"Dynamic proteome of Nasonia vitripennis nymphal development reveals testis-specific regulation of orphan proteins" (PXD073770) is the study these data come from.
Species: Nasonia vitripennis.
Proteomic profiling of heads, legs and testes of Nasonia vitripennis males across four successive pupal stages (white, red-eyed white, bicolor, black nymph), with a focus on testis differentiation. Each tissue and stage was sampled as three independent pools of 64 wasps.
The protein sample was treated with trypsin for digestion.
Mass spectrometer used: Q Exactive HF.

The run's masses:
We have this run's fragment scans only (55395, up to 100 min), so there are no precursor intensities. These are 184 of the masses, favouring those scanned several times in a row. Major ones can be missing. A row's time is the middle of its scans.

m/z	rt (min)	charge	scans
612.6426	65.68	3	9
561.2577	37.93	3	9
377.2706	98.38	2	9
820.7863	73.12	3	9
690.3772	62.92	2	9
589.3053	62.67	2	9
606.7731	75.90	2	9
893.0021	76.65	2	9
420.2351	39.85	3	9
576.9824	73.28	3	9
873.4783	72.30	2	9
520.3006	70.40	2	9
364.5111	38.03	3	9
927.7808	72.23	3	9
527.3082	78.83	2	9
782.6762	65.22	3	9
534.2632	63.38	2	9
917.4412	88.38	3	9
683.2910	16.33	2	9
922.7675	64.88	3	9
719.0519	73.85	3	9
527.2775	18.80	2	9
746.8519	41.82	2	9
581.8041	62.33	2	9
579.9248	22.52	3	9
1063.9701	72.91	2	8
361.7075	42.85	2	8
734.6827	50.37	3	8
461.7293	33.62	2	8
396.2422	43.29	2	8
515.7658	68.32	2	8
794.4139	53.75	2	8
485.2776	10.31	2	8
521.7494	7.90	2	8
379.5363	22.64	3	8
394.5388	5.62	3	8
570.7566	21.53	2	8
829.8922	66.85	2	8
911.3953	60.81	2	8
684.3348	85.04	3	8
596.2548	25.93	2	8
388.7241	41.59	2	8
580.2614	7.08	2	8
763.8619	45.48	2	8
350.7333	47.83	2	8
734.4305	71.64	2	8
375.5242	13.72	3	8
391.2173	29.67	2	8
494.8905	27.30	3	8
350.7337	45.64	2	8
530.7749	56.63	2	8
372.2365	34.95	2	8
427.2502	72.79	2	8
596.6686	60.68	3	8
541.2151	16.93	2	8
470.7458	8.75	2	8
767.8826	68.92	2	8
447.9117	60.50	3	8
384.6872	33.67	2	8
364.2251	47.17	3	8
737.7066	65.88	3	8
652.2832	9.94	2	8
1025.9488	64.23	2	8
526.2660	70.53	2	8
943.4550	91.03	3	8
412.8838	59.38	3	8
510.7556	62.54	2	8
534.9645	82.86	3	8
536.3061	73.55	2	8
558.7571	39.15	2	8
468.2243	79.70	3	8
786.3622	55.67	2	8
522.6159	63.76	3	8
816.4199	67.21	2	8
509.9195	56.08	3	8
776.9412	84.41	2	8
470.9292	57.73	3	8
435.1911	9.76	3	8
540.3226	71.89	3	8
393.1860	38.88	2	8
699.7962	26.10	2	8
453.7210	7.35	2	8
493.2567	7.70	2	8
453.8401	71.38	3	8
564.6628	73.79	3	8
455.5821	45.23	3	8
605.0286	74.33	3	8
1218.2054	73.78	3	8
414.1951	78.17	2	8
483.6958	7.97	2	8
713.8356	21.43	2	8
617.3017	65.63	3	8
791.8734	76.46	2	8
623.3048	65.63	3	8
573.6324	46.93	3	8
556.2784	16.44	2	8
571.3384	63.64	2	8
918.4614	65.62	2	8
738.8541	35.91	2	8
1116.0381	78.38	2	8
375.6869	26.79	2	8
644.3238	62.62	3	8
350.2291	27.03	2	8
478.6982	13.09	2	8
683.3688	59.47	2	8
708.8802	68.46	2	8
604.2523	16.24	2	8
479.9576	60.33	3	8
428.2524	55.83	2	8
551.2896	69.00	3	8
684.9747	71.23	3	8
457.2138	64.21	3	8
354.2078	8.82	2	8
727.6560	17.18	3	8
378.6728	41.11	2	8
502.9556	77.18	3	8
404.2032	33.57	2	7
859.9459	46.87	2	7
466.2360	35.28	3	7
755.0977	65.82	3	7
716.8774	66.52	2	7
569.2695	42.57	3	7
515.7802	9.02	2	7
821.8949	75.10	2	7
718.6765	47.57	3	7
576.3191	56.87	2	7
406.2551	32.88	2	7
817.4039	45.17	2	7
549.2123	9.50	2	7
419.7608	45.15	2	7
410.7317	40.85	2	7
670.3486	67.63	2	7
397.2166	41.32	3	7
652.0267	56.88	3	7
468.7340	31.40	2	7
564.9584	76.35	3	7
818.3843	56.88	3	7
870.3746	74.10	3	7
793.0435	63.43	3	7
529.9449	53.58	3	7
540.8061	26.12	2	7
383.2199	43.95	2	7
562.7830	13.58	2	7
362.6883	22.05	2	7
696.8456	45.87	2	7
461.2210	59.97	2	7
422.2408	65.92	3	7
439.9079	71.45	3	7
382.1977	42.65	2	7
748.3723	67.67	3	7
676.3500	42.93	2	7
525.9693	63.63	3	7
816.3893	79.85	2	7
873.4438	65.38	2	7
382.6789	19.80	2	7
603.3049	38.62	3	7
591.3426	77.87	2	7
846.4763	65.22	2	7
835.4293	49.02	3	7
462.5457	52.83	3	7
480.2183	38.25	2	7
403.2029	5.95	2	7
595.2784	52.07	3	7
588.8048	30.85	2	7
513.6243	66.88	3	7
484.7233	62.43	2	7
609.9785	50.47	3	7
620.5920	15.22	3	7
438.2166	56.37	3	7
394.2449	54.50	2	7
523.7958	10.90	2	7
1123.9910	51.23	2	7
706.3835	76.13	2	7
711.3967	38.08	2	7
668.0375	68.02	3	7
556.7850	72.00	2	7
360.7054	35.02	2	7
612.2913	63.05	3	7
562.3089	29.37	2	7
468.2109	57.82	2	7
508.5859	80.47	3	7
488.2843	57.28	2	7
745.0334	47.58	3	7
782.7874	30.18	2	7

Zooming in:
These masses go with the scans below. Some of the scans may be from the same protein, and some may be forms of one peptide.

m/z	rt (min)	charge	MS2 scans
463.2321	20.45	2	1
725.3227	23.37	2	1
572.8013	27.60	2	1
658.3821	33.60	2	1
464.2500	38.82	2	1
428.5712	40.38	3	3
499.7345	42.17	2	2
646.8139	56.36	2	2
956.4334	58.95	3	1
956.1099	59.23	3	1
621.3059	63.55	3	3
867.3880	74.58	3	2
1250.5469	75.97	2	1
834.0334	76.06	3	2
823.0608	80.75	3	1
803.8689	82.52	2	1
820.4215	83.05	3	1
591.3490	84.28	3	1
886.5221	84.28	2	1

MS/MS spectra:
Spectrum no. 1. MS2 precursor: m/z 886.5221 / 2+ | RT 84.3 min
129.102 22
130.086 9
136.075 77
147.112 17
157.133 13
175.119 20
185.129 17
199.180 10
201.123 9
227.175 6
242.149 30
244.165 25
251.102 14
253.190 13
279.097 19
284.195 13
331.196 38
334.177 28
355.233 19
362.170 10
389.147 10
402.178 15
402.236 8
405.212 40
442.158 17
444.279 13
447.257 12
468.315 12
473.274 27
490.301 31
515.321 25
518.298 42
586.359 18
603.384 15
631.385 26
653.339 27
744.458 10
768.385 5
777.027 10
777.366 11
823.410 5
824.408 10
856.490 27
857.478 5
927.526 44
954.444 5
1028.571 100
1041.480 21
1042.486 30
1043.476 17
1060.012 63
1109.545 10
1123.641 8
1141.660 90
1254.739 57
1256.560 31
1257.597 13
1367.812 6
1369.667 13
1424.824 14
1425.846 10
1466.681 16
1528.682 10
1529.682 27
Candidate sequences:
  ALYGLLLTANNIALSPK - secure
From: ER membrane protein complex subunit 2 (100119539, A0A7M7G4M1)
Ion assignments:
y(1)	147.112
y(2)	244.165
y(3)	331.196
y(4)	444.279
y(5)	515.321
y(8)	856.490
y(9)	927.526
y(10)	1028.571
y(11)	1141.660
y(12)	1254.739
y(13)	1367.812
y(14)	1424.824
b(2)	185.129
b(4)	405.212
b(5)	518.298
b(6)	631.385
b(7)	744.458
y(1)-H2O	129.102
y(1)-NH3	130.086
y(11)-H2O	1123.641
a(2)	157.133
a(5)	490.301
a(6)	603.384
int. LL-CO	199.180
int. LS	201.123
int. LL	227.175
int. GLL	284.195
int. LYG	334.177
int. LYGL	447.257
Y immonium	136.075

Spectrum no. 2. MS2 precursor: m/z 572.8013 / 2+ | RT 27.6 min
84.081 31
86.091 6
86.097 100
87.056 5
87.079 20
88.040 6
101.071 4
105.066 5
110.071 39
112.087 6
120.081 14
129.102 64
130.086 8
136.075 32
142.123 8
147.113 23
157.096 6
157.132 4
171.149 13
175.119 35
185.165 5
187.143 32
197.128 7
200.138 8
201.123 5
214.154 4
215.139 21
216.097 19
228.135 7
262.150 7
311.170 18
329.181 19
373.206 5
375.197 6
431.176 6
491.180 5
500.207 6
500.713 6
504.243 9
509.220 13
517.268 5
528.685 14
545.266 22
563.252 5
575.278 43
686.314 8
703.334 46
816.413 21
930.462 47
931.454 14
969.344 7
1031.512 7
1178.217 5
Candidate sequences:
  ITNLQAEAER - secure
From: Huntingtin interacting protein 1 (A0A7M7G6B8)
Ion assignments:
y(1)	175.119
y(3)	375.197
y(4)	504.243
y(5)	575.278
y(6)	703.334
y(7)	816.413
y(8)	930.462
y(9)	1031.512
b(2)	215.139
b(3)	329.181
y(6)-NH3	686.314
b(2)-H2O	197.128
b(3)-H2O	311.170
a(2)	187.143
int. NL-CO	200.138
int. TN	216.097
int. NL	228.135
L/I immonium	86.097
N immonium	87.056
Q immonium	101.071
R-NH3 immonium	112.087

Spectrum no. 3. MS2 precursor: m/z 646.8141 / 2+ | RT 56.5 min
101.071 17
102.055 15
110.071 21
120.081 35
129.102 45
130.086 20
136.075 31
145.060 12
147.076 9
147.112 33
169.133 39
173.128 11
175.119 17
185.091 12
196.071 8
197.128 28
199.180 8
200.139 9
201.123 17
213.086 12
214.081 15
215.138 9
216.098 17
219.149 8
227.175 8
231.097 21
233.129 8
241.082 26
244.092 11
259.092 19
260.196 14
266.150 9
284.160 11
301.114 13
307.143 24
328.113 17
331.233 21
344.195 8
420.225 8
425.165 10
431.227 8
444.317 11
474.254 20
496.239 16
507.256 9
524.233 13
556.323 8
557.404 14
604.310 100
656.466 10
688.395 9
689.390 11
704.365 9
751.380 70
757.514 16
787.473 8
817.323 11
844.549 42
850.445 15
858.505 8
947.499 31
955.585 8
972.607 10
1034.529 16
Candidate sequences:
  EESPVFPSIC[Carbamidomethyl]K - secure
From: choline-phosphate cytidylyltransferase (A0A7M7H7C6)
Ion assignments:
y(1)	147.112
y(2)	307.143
y(3)	420.225
y(4)	507.256
y(5)	604.310
y(6)	751.380
y(7)	850.445
y(8)	947.499
y(8)++	474.254
y(9)	1034.529
b(2)	259.092
y(1)-H2O	129.102
y(1)-NH3	130.086
b(2)-H2O	241.082
b(3)-H2O	328.113
b(4)-H2O	425.165
b(5)-H2O	524.233
a(1)	102.055
a(2)	231.097
int. PV-CO	169.133
int. SI-CO	173.128
int. SP	185.091
int. PV	197.128
int. SI	201.123
int. SPV-H2O	266.150
int. SPV	284.160
int. PVF	344.195
int. SPVF	431.227
F immonium	120.081

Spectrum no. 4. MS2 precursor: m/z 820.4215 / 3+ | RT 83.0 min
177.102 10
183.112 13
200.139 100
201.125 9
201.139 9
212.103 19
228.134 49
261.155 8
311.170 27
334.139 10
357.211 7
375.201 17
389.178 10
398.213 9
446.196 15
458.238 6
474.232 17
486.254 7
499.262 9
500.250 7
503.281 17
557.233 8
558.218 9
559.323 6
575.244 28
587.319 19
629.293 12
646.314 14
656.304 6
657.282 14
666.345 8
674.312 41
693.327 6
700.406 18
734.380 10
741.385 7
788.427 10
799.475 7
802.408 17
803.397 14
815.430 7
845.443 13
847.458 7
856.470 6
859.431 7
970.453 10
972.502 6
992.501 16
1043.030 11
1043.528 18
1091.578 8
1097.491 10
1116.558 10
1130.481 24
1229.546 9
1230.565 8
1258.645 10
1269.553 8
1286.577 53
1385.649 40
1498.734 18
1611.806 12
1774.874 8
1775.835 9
Candidate sequences:
  NIFPNVYLIVGVC[Carbamidomethyl]NDELTHNK - secure
From: choline-phosphate cytidylyltransferase (A0A7M7H7C6)
Ion assignments:
y(2)	261.155
y(3)	398.213
y(4)	499.262
y(6)	741.385
y(8)	970.453
y(9)	1130.481
y(10)	1229.546
y(11)	1286.577
y(12)	1385.649
y(12)++	693.327
y(13)	1498.734
y(14)	1611.806
y(15)	1774.874
y(18)++	1043.030
y(19)++	1116.558
b(2)	228.134
b(3)	375.201
y(9)-NH3++	557.233
y(11)-NH3	1269.553
a(2)	200.139
int. PN	212.103
int. PNV	311.170
int. FPNV	458.238
int. PNVY	474.232
int. PNVYL	587.319
int. PNVYLI	700.406
y(18)++ M+1	1043.528

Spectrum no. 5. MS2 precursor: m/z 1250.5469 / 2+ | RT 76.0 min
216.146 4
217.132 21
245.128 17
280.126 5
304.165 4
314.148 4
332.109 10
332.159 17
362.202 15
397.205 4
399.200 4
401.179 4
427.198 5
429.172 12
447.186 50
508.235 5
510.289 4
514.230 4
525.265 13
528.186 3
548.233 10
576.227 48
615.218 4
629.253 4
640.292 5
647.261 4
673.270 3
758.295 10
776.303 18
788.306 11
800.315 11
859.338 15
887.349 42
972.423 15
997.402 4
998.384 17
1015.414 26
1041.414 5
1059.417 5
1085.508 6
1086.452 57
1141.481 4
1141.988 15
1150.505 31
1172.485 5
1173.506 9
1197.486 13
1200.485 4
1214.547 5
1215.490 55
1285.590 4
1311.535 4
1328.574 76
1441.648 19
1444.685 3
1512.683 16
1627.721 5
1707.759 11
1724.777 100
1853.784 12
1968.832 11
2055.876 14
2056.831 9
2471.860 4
Candidate sequences:
  EAPFSDEPDAILEAQSC[Carbamidomethyl]DYNTK - secure
From: choline-phosphate cytidylyltransferase (A0A7M7H7C6)
Ion assignments:
y(3)	362.202
y(4)	525.265
y(5)	640.292
y(6)	800.315
y(7)	887.349
y(8)	1015.414
y(9)	1086.452
y(10)	1215.490
y(11)	1328.574
y(12)	1441.648
y(13)	1512.683
y(14)	1627.721
y(15)	1724.777
y(17)	1968.832
y(18)	2055.876
y(20)++	1150.505
b(6)	647.261
b(7)	776.303
b(10)	1059.417
b(12)	1285.590
y(4)-NH3	508.235
y(8)-H2O	997.402
y(8)-NH3	998.384
y(10)-H2O	1197.486
y(11)-NH3	1311.535
y(15)-NH3	1707.759
y(20)-H2O++	1141.481
y(20)-NH3++	1141.988
b(3)-H2O	280.126
b(4)-H2O	427.198
b(5)-H2O	514.230
b(6)-H2O	629.253
b(7)-H2O	758.295
b(10)-H2O	1041.414
int. PF-CO	217.132
int. PF	245.128
int. PFS-H2O	314.148
int. SDE	332.109
int. PFS	332.159
int. PDAI	397.205
int. PFSD	447.186
int. PDAIL	510.289
int. PFSDE	576.227

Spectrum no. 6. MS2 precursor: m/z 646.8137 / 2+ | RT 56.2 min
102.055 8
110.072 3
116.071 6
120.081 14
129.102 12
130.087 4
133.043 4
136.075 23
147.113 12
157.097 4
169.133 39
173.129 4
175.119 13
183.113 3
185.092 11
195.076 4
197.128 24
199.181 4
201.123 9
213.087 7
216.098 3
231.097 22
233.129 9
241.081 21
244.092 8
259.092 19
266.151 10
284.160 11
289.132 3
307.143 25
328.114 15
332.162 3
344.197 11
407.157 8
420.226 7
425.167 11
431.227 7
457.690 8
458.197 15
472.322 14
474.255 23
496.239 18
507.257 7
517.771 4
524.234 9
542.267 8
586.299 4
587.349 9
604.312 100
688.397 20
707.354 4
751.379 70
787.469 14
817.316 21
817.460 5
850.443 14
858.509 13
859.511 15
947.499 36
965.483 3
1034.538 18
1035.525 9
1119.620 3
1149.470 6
The same precursor as scan 3 and at about the same time. Shared peaks include that scan's y(3), y(4), y(5), y(6), y(7), y(8), y(8)++ and y(9).
Candidate sequences:
  EESPVFPSIC[Carbamidomethyl]K - secure
From: choline-phosphate cytidylyltransferase (A0A7M7H7C6)
Ion assignments:
y(1)	147.113
y(2)	307.143
y(3)	420.226
y(4)	507.257
y(5)	604.312
y(6)	751.379
y(7)	850.443
y(8)	947.499
y(8)++	474.255
y(9)	1034.538
y(9)++	517.771
b(2)	259.092
y(1)-H2O	129.102
y(1)-NH3	130.087
y(2)-H2O	289.132
y(5)-H2O	586.299
b(2)-H2O	241.081
b(3)-H2O	328.114
b(4)-H2O	425.167
b(5)-H2O	524.234
a(1)	102.055
a(2)	231.097
int. SP-CO	157.097
int. PV-CO	169.133
int. SI-CO	173.129
int. SI-H2O	183.113
int. SP	185.092
int. PV	197.128
int. SI	201.123
int. SPV-H2O	266.151
int. SPV	284.160
int. FPS	332.162
int. PVF	344.197
int. SPVF	431.227
F immonium	120.081
C(cam) immonium	133.043
Another precursor seems to contribute: RPSSNC[Carbamidomethyl]DPYAVTDALIR, charge 3, m/z 645.65; its peaks: y(1) 175.119, y(4) 472.322, b(5) 542.267, y(5) 587.349, y(6) 688.397, y(7) 787.469

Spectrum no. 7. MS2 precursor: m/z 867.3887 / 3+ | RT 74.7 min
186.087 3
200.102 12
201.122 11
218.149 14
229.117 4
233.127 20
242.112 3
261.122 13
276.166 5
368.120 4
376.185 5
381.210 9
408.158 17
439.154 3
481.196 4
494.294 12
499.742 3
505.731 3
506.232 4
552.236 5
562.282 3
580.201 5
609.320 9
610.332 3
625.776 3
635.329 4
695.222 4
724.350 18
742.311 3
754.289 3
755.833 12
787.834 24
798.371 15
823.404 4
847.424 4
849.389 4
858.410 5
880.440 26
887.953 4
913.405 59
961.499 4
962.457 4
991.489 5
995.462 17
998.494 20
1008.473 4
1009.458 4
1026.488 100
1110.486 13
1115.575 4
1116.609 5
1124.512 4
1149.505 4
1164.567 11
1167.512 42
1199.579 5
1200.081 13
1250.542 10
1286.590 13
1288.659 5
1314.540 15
Candidate sequences:
  IDFVAHDDIPYM[Oxidation]GDDGVDDLYAK - secure
From: choline-phosphate cytidylyltransferase (A0A7M7H7C6)
Ion assignments:
y(2)	218.149
y(3)	381.210
y(4)	494.294
y(5)	609.320
y(6)	724.350
y(7)	823.404
y(8)	880.440
y(9)	995.462
y(10)	1110.486
y(11)	1167.512
y(12)	1314.540
y(14)++	787.834
b(2)	229.117
b(3)	376.185
b(7)	798.371
b(8)	913.405
b(9)	1026.488
b(10)++	562.282
b(11)	1286.590
y(11)-H2O	1149.505
y(12)-CH4SO	1250.542
y(14)-CH4SO++	755.833
b(9)-H2O	1008.473
a(2)	201.122
a(9)	998.494
int. PY-CO	233.127
int. PY	261.122
int. HDD	368.120
int. PYM[Oxidation]	408.158
int. AHDD	439.154
int. PYM[Oxidation]GD	580.201

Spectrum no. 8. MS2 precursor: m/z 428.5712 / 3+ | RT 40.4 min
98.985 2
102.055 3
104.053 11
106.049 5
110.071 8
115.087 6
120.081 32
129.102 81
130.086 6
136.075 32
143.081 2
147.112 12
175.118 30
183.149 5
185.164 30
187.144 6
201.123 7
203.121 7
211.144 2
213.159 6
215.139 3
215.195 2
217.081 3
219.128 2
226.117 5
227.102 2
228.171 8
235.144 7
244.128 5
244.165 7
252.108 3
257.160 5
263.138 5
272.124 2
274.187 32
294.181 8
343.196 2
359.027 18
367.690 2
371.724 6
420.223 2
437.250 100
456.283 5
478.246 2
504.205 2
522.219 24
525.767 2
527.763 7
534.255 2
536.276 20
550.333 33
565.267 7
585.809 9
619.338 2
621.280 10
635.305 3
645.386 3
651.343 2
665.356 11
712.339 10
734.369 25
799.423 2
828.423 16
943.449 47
Candidate sequences:
  IVKDYDIYVR - secure
From: choline-phosphate cytidylyltransferase (A0A7M7H7C6)
Ion assignments:
y(1)	175.118
y(2)	274.187
y(3)	437.250
y(3)++	219.128
y(4)	550.333
y(5)	665.356
y(6)	828.423
y(7)	943.449
y(8)++	536.276
y(9)++	585.809
b(2)	213.159
b(4)	456.283
b(5)	619.338
b(6)	734.369
b(6)++	367.690
y(2)-NH3	257.160
y(3)-NH3	420.223
y(8)-NH3++	527.763
a(2)	185.164
int. VK	228.171
int. YV-CO	235.144
int. KD	244.128
int. YV	263.138
int. VKD	343.196
int. KDYD	522.219
Y immonium	136.075

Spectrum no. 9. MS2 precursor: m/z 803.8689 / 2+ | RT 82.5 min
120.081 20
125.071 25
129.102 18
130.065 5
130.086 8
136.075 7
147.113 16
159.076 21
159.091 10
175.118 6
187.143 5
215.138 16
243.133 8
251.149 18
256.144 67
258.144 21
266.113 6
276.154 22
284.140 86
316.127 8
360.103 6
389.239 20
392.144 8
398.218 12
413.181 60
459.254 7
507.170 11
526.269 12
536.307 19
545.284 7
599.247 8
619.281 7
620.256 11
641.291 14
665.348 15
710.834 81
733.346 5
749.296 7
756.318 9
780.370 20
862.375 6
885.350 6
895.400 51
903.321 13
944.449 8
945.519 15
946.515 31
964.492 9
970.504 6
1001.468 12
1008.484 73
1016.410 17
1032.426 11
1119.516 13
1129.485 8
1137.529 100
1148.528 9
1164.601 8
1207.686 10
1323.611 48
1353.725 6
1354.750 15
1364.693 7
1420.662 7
Candidate sequences:
  DAPWELDDEFIEK - secure
From: choline-phosphate cytidylyltransferase (A0A7M7H7C6)
Ion assignments:
y(1)	147.113
y(2)	276.154
y(3)	389.239
y(4)	536.307
y(5)	665.348
y(6)	780.370
y(7)	895.400
y(8)	1008.484
y(9)	1137.529
y(10)	1323.611
y(11)	1420.662
y(11)++	710.834
b(5)	599.247
y(1)-H2O	129.102
y(1)-NH3	130.086
y(2)-H2O	258.144
y(9)-H2O	1119.516
b(3)-H2O	266.113
a(2)	159.076
int. EL-CO	215.138
int. EL	243.133
int. PW-CO	256.144
int. PW	284.140
int. WE	316.127
int. DDE	360.103
int. DEF	392.144
int. PWE	413.181
int. DDEF	507.170
int. PWEL	526.269
int. PWELD	641.291
int. PWELDD	756.318
F immonium	120.081
W immonium	159.091

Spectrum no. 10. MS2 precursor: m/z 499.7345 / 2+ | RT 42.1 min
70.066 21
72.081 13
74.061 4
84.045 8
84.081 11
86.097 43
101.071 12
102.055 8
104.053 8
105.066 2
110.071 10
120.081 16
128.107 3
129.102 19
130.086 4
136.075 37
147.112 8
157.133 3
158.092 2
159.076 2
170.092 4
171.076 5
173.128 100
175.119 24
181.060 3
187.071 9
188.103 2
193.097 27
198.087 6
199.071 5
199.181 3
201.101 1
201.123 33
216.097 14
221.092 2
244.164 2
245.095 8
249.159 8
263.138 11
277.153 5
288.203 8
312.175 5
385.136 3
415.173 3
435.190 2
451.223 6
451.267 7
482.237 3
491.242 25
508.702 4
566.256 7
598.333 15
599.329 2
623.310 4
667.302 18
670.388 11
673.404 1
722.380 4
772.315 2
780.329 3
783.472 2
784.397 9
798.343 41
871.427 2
Candidate sequences:
  TVMTDFER - secure
From: choline-phosphate cytidylyltransferase (A0A7M7H7C6)
Ion assignments:
y(1)	175.119
y(4)	566.256
y(5)	667.302
y(6)	798.343
b(2)	201.123
y(1)-NH3	158.092
y(6)-H2O	780.329
a(1)	74.061
a(2)	173.128
V immonium	72.081
E-H2O immonium	84.045
E immonium	102.055
M immonium	104.053
F immonium	120.081

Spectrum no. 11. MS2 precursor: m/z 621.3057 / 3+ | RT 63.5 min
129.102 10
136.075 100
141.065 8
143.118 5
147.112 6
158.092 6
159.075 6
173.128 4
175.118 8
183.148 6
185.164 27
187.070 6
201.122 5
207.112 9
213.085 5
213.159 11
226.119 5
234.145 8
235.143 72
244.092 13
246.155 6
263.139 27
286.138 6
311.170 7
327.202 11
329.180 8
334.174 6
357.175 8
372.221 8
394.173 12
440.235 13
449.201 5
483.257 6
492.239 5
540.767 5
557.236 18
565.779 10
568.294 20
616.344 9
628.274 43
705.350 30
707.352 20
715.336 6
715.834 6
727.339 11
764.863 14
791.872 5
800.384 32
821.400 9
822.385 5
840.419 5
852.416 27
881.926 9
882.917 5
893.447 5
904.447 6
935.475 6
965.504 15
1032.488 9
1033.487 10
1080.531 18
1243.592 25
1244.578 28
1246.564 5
Candidate sequences:
  VYADGIYDLFHQGHAR - secure
From: choline-phosphate cytidylyltransferase (A0A7M7H7C6)
Ion assignments:
y(1)	175.118
y(2)	246.155
y(4)	440.235
y(5)	568.294
y(6)	705.350
y(7)	852.416
y(8)	965.504
y(8)++	483.257
y(9)	1080.531
y(9)++	540.767
y(10)	1243.592
y(12)++	707.352
y(13)++	764.863
y(14)++	800.384
b(2)	263.139
b(3)	334.174
b(4)	449.201
y(1)-NH3	158.092
y(14)-NH3++	791.872
a(2)	235.143
int. AD-CO	159.075
int. AD	187.070
int. ADG	244.092
int. DGI	286.138
int. ADGI	357.175
Y immonium	136.075

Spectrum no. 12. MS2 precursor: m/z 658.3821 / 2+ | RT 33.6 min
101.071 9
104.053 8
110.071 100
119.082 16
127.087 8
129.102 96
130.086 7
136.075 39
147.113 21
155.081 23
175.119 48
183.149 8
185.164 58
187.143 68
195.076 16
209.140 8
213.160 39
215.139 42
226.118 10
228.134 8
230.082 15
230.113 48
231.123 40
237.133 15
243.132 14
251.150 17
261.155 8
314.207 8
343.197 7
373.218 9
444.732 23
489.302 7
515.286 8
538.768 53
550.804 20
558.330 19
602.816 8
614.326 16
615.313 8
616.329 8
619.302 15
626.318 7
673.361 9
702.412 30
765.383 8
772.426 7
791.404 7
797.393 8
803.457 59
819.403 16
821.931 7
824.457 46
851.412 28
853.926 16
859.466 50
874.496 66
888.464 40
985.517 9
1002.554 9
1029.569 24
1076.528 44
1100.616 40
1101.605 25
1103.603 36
Candidate sequences:
  LVTQATGGVVATAK - secure
From: Huntingtin interacting protein 1 (A0A7M7G6B8)
Ion assignments:
y(1)	147.113
y(5)	489.302
y(8)	702.412
y(9)	803.457
y(10)	874.496
y(11)	1002.554
y(12)	1103.603
b(2)	213.160
b(3)	314.207
y(1)-H2O	129.102
y(1)-NH3	130.086
y(8)-NH3++	343.197
a(2)	185.164
int. ATG	230.113
Q immonium	101.071

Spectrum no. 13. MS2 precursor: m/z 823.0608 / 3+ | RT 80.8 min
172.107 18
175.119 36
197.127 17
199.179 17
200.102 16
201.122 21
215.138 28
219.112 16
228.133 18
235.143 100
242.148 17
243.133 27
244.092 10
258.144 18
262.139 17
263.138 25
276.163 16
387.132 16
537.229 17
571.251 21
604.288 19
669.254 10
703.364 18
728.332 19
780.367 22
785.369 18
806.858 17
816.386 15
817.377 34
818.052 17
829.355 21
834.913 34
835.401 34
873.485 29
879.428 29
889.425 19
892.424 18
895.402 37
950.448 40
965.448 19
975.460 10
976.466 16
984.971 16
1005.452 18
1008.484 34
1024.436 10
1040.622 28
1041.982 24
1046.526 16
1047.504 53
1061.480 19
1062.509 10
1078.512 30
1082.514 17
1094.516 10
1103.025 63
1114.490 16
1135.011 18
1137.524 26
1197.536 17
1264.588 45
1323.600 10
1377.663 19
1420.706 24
Against scan 9, the neutral mass is about 860.44 Da heavier. Recurring here: that scan's y(6), y(7), y(8), y(9) and y(10).
Candidate sequences:
  YVDEVVRDAPWELDDEFIEK - probable
From: choline-phosphate cytidylyltransferase (A0A7M7H7C6)
Ion assignments:
y(6)	780.367
y(7)	895.402
y(8)	1008.484
y(9)	1137.524
y(10)	1323.600
y(18)++	1103.025
b(2)	263.138
b(8)	976.466
b(9)	1047.504
y(2)-H2O	258.144
b(14)-H2O++	835.401
a(2)	235.143
precursor-NH3+++	817.377

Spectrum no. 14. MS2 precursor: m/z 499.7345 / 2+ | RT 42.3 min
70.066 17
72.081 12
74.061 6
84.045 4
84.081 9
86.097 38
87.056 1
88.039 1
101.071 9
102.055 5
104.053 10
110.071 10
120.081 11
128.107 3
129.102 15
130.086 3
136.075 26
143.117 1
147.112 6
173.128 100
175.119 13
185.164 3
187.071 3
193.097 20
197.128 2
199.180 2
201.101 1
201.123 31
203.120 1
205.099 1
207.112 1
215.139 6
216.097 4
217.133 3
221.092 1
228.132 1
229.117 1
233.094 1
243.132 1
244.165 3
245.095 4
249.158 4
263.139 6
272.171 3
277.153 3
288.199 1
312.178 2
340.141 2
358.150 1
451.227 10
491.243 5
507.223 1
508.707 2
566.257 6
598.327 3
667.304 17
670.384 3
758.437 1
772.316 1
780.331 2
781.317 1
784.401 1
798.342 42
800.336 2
Same precursor as scan 10 and at about the same time. The peaks in common include scan 10's b(2), y(1), y(4), y(5) and y(6).
Candidate sequences:
  TVMTDFER - secure
From: choline-phosphate cytidylyltransferase (A0A7M7H7C6)
Ion assignments:
y(1)	175.119
y(3)	451.227
y(4)	566.257
y(5)	667.304
y(6)	798.342
b(2)	201.123
y(6)-H2O	780.331
y(6)-NH3	781.317
a(1)	74.061
a(2)	173.128
int. MT-CO	205.099
int. MT	233.094
V immonium	72.081
E-H2O immonium	84.045
D immonium	88.039
E immonium	102.055
M immonium	104.053
F immonium	120.081

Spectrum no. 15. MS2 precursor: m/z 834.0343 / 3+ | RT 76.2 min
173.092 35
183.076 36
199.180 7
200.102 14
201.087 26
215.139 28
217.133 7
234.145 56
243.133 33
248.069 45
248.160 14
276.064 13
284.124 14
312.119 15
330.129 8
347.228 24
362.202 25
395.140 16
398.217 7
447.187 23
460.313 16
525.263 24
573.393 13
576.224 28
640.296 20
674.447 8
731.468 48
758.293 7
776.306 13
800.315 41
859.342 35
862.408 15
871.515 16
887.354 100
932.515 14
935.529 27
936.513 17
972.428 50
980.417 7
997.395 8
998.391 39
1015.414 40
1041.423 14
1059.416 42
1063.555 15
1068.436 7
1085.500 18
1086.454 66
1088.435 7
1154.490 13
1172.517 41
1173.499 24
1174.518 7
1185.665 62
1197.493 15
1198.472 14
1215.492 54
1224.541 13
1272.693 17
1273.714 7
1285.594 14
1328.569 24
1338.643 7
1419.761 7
The same neutral mass as scan 5, at another charge and at about the same time. The peaks in common include scan 5's y(4), y(5), y(6), y(7), y(8), y(9), y(10) and y(11).
Candidate sequences:
  EAPFSDEPDAILEAQSC[Carbamidomethyl]DYNTK - secure
From: choline-phosphate cytidylyltransferase (A0A7M7H7C6)
Ion assignments:
y(2)	248.160
y(3)	362.202
y(4)	525.263
y(5)	640.296
y(6)	800.315
y(7)	887.354
y(8)	1015.414
y(9)	1086.454
y(10)	1215.492
y(11)	1328.569
b(2)	201.087
b(7)	776.306
b(10)	1059.416
b(11)	1172.517
b(12)	1285.594
y(8)-H2O	997.395
y(8)-NH3	998.391
y(9)-H2O	1068.436
y(10)-H2O	1197.493
y(10)-NH3	1198.472
b(2)-H2O	183.076
b(7)-H2O	758.293
b(10)-H2O	1041.423
b(11)-H2O	1154.490
a(2)	173.092
int. AQ	200.102
int. LE-CO	215.139
int. LE	243.133
int. SC[Carbamidomethyl]	248.069
int. C[Carbamidomethyl]D	276.064
int. PDA	284.124
int. PFSD	447.187
int. PFSDE	576.224

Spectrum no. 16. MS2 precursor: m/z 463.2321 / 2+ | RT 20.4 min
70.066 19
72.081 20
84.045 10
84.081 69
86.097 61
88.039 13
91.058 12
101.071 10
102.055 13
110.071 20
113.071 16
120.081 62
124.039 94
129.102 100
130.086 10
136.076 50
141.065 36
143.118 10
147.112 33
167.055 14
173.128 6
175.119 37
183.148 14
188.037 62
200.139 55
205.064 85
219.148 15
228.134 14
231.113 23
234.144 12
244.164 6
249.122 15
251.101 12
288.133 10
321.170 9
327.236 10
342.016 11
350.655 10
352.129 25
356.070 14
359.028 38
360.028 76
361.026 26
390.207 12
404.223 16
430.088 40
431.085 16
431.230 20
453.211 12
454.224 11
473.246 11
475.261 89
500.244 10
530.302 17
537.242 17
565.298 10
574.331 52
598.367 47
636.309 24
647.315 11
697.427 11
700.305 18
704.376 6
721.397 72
Candidate sequences:
  GM[Oxidation]FVATQR - secure
From: choline-phosphate cytidylyltransferase (A0A7M7H7C6)
Ion assignments:
y(1)	175.119
y(3)	404.223
y(4)	475.261
y(5)	574.331
y(6)	721.397
b(2)	205.064
b(3)	352.129
y(6)-NH3	704.376
b(2)-CH4SO	141.065
b(3)-CH4SO	288.133
precursor-CH4SO++	431.230
precursor-H2O++	454.224
V immonium	72.081
Q-NH3 immonium	84.045
Q immonium	101.071
F immonium	120.081

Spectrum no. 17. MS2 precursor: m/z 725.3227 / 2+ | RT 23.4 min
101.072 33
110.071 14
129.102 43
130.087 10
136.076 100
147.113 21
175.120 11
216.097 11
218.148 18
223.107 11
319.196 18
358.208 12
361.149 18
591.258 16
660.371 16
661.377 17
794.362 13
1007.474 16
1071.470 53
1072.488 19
Candidate sequences:
  YSQGGYDNM[Oxidation]VTAK - probable
From: ER membrane protein complex subunit 2 (100119539, A0A7M7G4M1)
Ion assignments:
y(1)	147.113
y(2)	218.148
y(3)	319.196
y(7)	794.362
y(10)	1071.470
y(1)-H2O	129.102
y(1)-NH3	130.087
y(10)-CH4SO	1007.474
y(11)-H2O++	591.258
b(3)-H2O	361.149
a(2)	223.107
int. SQ	216.097
Q immonium	101.072
Y immonium	136.076

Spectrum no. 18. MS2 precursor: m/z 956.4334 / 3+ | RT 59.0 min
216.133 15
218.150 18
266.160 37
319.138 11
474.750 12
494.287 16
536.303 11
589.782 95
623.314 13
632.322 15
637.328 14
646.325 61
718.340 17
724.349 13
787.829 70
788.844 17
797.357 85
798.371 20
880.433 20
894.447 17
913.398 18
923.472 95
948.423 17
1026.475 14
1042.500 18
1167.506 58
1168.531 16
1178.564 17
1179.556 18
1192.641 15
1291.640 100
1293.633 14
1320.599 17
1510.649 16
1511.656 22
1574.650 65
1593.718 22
Candidate sequences:
  HKIDFVAHDDIPYM[Oxidation]GDDGVDDLYAK with an M+2 precursor - probable
From: choline-phosphate cytidylyltransferase (A0A7M7H7C6)
Ion assignments:
y(2)	218.150
y(6)	724.349
y(8)	880.433
y(11)	1167.506
y(14)	1574.650
y(14)++	787.829
b(2)	266.160
b(8)++	474.750
b(10)	1178.564
b(10)++	589.782
b(11)	1291.640
b(11)++	646.325
b(11)-H2O++	637.328

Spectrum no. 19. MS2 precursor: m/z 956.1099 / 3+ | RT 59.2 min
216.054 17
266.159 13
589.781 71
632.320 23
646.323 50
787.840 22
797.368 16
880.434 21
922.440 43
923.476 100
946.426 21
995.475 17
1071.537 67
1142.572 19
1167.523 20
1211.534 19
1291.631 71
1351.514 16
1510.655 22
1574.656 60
Candidate sequences:
  HKIDFVAHDDIPYM[Oxidation]GDDGVDDLYAK with an M+1 precursor - probable
From: choline-phosphate cytidylyltransferase (A0A7M7H7C6)
Ion assignments:
y(8)	880.434
y(9)	995.475
y(11)	1167.523
y(14)	1574.656
y(14)++	787.840
b(2)	266.159
b(10)++	589.781
b(11)	1291.631
b(11)++	646.323
y(14)-CH4SO	1510.655

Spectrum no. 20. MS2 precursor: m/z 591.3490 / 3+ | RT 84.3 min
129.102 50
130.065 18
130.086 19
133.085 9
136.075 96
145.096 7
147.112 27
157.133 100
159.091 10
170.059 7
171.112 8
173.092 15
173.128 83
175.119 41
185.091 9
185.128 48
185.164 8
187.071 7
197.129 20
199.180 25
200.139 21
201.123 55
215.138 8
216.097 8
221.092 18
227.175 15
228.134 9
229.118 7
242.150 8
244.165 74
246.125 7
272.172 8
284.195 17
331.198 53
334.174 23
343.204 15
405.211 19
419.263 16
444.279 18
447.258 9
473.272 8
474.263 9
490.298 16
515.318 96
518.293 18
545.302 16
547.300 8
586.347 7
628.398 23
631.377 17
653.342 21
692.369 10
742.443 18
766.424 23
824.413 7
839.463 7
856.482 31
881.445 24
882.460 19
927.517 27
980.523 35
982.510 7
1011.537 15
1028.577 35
Same neutral mass as scan 1, in a different charge state and at about the same time. The peaks in common include that scan's y(1), y(2), y(3), y(4), y(5), y(8), y(9) and y(10).
Candidate sequences:
  ALYGLLLTANNIALSPK - secure
From: ER membrane protein complex subunit 2 (100119539, A0A7M7G4M1)
Ion assignments:
y(1)	147.112
y(2)	244.165
y(3)	331.198
y(4)	444.279
y(5)	515.318
y(6)	628.398
y(7)	742.443
y(8)	856.482
y(9)	927.517
y(10)	1028.577
b(2)	185.128
b(4)	405.211
b(5)	518.293
b(6)	631.377
y(1)-H2O	129.102
y(1)-NH3	130.086
y(8)-NH3	839.463
y(10)-NH3	1011.537
a(2)	157.133
a(5)	490.298
int. TA-CO	145.096
int. GL	171.112
int. TA	173.092
int. LS-CO	173.128
int. SP	185.091
int. LT-H2O	197.129
int. LL-CO	199.180
int. NI-CO	200.139
int. LS	201.123
int. LT	215.138
int. YG	221.092
int. LL	227.175
int. NI	228.134
int. GLL	284.195
int. LYG	334.174
int. LYGL	447.258
Y immonium	136.075

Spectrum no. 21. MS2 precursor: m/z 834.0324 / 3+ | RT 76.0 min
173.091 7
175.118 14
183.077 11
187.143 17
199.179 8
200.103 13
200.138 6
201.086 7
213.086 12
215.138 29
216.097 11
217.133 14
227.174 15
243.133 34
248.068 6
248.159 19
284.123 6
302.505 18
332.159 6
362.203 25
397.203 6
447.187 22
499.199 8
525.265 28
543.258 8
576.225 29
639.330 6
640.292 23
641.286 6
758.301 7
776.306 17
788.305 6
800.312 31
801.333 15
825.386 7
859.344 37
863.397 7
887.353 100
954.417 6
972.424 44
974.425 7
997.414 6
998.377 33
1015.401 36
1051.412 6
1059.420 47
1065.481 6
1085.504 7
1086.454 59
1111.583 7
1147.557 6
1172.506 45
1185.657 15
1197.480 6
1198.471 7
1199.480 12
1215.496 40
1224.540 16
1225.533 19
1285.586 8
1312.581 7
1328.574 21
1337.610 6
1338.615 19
Same neutral mass as scan 5, at another charge and at about the same time. Shared peaks include scan 5's y(4), y(5), y(6), y(7), y(8), y(9), y(10) and y(11).
Candidate sequences:
  EAPFSDEPDAILEAQSC[Carbamidomethyl]DYNTK - secure
From: choline-phosphate cytidylyltransferase (A0A7M7H7C6)
Ion assignments:
y(2)	248.159
y(3)	362.203
y(4)	525.265
y(5)	640.292
y(6)	800.312
y(7)	887.353
y(8)	1015.401
y(9)	1086.454
y(10)	1215.496
y(11)	1328.574
b(2)	201.086
b(7)	776.306
b(10)	1059.420
b(11)	1172.506
b(12)	1285.586
y(8)-H2O	997.414
y(8)-NH3	998.377
y(8)-H2O++	499.199
y(10)-H2O	1197.480
y(10)-NH3	1198.471
b(2)-H2O	183.077
b(7)-H2O	758.301
a(2)	173.091
int. IL-CO	199.179
int. AQ	200.103
int. PD	213.086
int. LE-CO	215.138
int. QS	216.097
int. IL	227.174
int. LE	243.133
int. SC[Carbamidomethyl]	248.068
int. PDA	284.123
int. PFS	332.159
int. PFSD	447.187
int. PFSDE	576.225
int. PDAILE	639.330

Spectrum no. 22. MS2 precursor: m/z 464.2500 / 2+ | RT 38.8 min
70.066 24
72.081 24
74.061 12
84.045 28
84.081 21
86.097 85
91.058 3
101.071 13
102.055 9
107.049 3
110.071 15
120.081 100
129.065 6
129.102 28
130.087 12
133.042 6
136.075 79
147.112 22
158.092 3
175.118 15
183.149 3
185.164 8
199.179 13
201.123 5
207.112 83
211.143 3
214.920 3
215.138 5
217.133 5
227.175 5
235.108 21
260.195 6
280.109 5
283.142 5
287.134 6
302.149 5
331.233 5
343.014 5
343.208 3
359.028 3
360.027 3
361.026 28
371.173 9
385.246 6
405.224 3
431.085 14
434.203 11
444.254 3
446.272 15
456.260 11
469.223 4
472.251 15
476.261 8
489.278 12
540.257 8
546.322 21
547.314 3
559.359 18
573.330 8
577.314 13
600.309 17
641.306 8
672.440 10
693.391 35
Candidate sequences:
  AYFSQAIK - secure
From: ER membrane protein complex subunit 2 (100119539, A0A7M7G4M1)
Ion assignments:
y(1)	147.112
y(2)	260.195
y(3)	331.233
y(5)	546.322
y(6)	693.391
b(2)	235.108
y(1)-H2O	129.102
y(1)-NH3	130.087
a(2)	207.112
int. SQA	287.134
int. FSQA	434.203
Q-NH3 immonium	84.045
K-NH3 immonium	84.081
L/I immonium	86.097
Q immonium	101.071
F immonium	120.081
Y immonium	136.075
Another precursor seems to contribute: RVSEQFTAM[Oxidation]FR, charge 3, m/z 463.23; its peaks: y(1) 175.118, b(3) 343.208, y(3) 469.223, b(4) 472.251, y(4) 540.257, b(5) 600.309, y(5) 641.306

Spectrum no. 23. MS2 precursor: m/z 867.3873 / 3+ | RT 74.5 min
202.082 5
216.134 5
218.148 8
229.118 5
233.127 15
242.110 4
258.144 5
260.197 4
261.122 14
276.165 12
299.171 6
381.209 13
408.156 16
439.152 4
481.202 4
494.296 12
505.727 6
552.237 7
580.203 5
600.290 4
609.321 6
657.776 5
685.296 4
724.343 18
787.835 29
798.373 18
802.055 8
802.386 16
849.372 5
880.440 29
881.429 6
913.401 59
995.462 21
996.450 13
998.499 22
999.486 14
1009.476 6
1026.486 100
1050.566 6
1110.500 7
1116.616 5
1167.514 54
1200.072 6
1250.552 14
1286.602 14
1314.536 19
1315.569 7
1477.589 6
Same precursor as scan 7 and at about the same time. Shared peaks include that scan's y(5), y(6), y(8), y(9), y(10), y(11), y(12) and y(14)++.
Candidate sequences:
  IDFVAHDDIPYM[Oxidation]GDDGVDDLYAK - secure
From: choline-phosphate cytidylyltransferase (A0A7M7H7C6)
Ion assignments:
y(2)	218.148
y(3)	381.209
y(4)	494.296
y(5)	609.321
y(6)	724.343
y(8)	880.440
y(9)	995.462
y(10)	1110.500
y(11)	1167.514
y(12)	1314.536
y(12)++	657.776
y(13)	1477.589
y(14)++	787.835
b(2)	229.118
b(7)	798.373
b(8)	913.401
b(9)	1026.486
b(11)	1286.602
y(12)-CH4SO	1250.552
int. PY-CO	233.127
int. PY	261.122
int. PYM[Oxidation]	408.156
int. AHDD	439.152
int. HDDI	481.202
int. PYM[Oxidation]GD	580.203

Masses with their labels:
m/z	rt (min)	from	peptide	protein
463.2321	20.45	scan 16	GM[Oxidation]FVATQR	choline-phosphate cytidylyltransferase (A0A7M7H7C6)
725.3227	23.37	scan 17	YSQGGYDNM[Oxidation]VTAK	ER membrane protein complex subunit 2 (A0A7M7G4M1)
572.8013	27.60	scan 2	ITNLQAEAER	Huntingtin interacting protein 1 (A0A7M7G6B8)
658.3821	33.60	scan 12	LVTQATGGVVATAK	Huntingtin interacting protein 1 (A0A7M7G6B8)
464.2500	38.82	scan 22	AYFSQAIK	ER membrane protein complex subunit 2 (A0A7M7G4M1)
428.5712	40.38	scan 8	IVKDYDIYVR	choline-phosphate cytidylyltransferase (A0A7M7H7C6)
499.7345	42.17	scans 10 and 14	TVMTDFER	choline-phosphate cytidylyltransferase (A0A7M7H7C6)
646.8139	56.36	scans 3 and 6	EESPVFPSIC[Carbamidomethyl]K	choline-phosphate cytidylyltransferase (A0A7M7H7C6)
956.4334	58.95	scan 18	HKIDFVAHDDIPYM[Oxidation]GDDGVDDLYAK with an M+2 precursor	choline-phosphate cytidylyltransferase (A0A7M7H7C6)
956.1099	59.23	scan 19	HKIDFVAHDDIPYM[Oxidation]GDDGVDDLYAK with an M+1 precursor	choline-phosphate cytidylyltransferase (A0A7M7H7C6)
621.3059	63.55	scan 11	VYADGIYDLFHQGHAR	choline-phosphate cytidylyltransferase (A0A7M7H7C6)
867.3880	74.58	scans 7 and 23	IDFVAHDDIPYM[Oxidation]GDDGVDDLYAK	choline-phosphate cytidylyltransferase (A0A7M7H7C6)
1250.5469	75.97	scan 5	EAPFSDEPDAILEAQSC[Carbamidomethyl]DYNTK	choline-phosphate cytidylyltransferase (A0A7M7H7C6)
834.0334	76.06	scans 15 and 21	EAPFSDEPDAILEAQSC[Carbamidomethyl]DYNTK	choline-phosphate cytidylyltransferase (A0A7M7H7C6)
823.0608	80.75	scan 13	YVDEVVRDAPWELDDEFIEK	choline-phosphate cytidylyltransferase (A0A7M7H7C6)
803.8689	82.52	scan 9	DAPWELDDEFIEK	choline-phosphate cytidylyltransferase (A0A7M7H7C6)
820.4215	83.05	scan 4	NIFPNVYLIVGVC[Carbamidomethyl]NDELTHNK	choline-phosphate cytidylyltransferase (A0A7M7H7C6)
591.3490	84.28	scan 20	ALYGLLLTANNIALSPK	ER membrane protein complex subunit 2 (A0A7M7G4M1)
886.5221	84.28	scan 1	ALYGLLLTANNIALSPK	ER membrane protein complex subunit 2 (A0A7M7G4M1)

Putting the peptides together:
- Scans 1, 17, 20 and 22: 3 peptides of ER membrane protein complex subunit 2 (100119539, A0A7M7G4M1). These scans cover residues 198-218 and 226-242 of its 291 residues.
- Scans 2 and 12: 2 peptides of Huntingtin interacting protein 1 (A0A7M7G6B8). These scans cover residues 549-558 and 891-904 of its 967 residues.
- Scans 3, 4, 5, 6, 7, 8, 9, 10, 11, 13, 14, 15, 16, 18, 19, 21 and 23: 11 peptides of choline-phosphate cytidylyltransferase (A0A7M7H7C6). These scans cover residues 95-127, 144-159, 166-186, 190-197, 206-250, 255-262 and 275-284 of its 432 residues.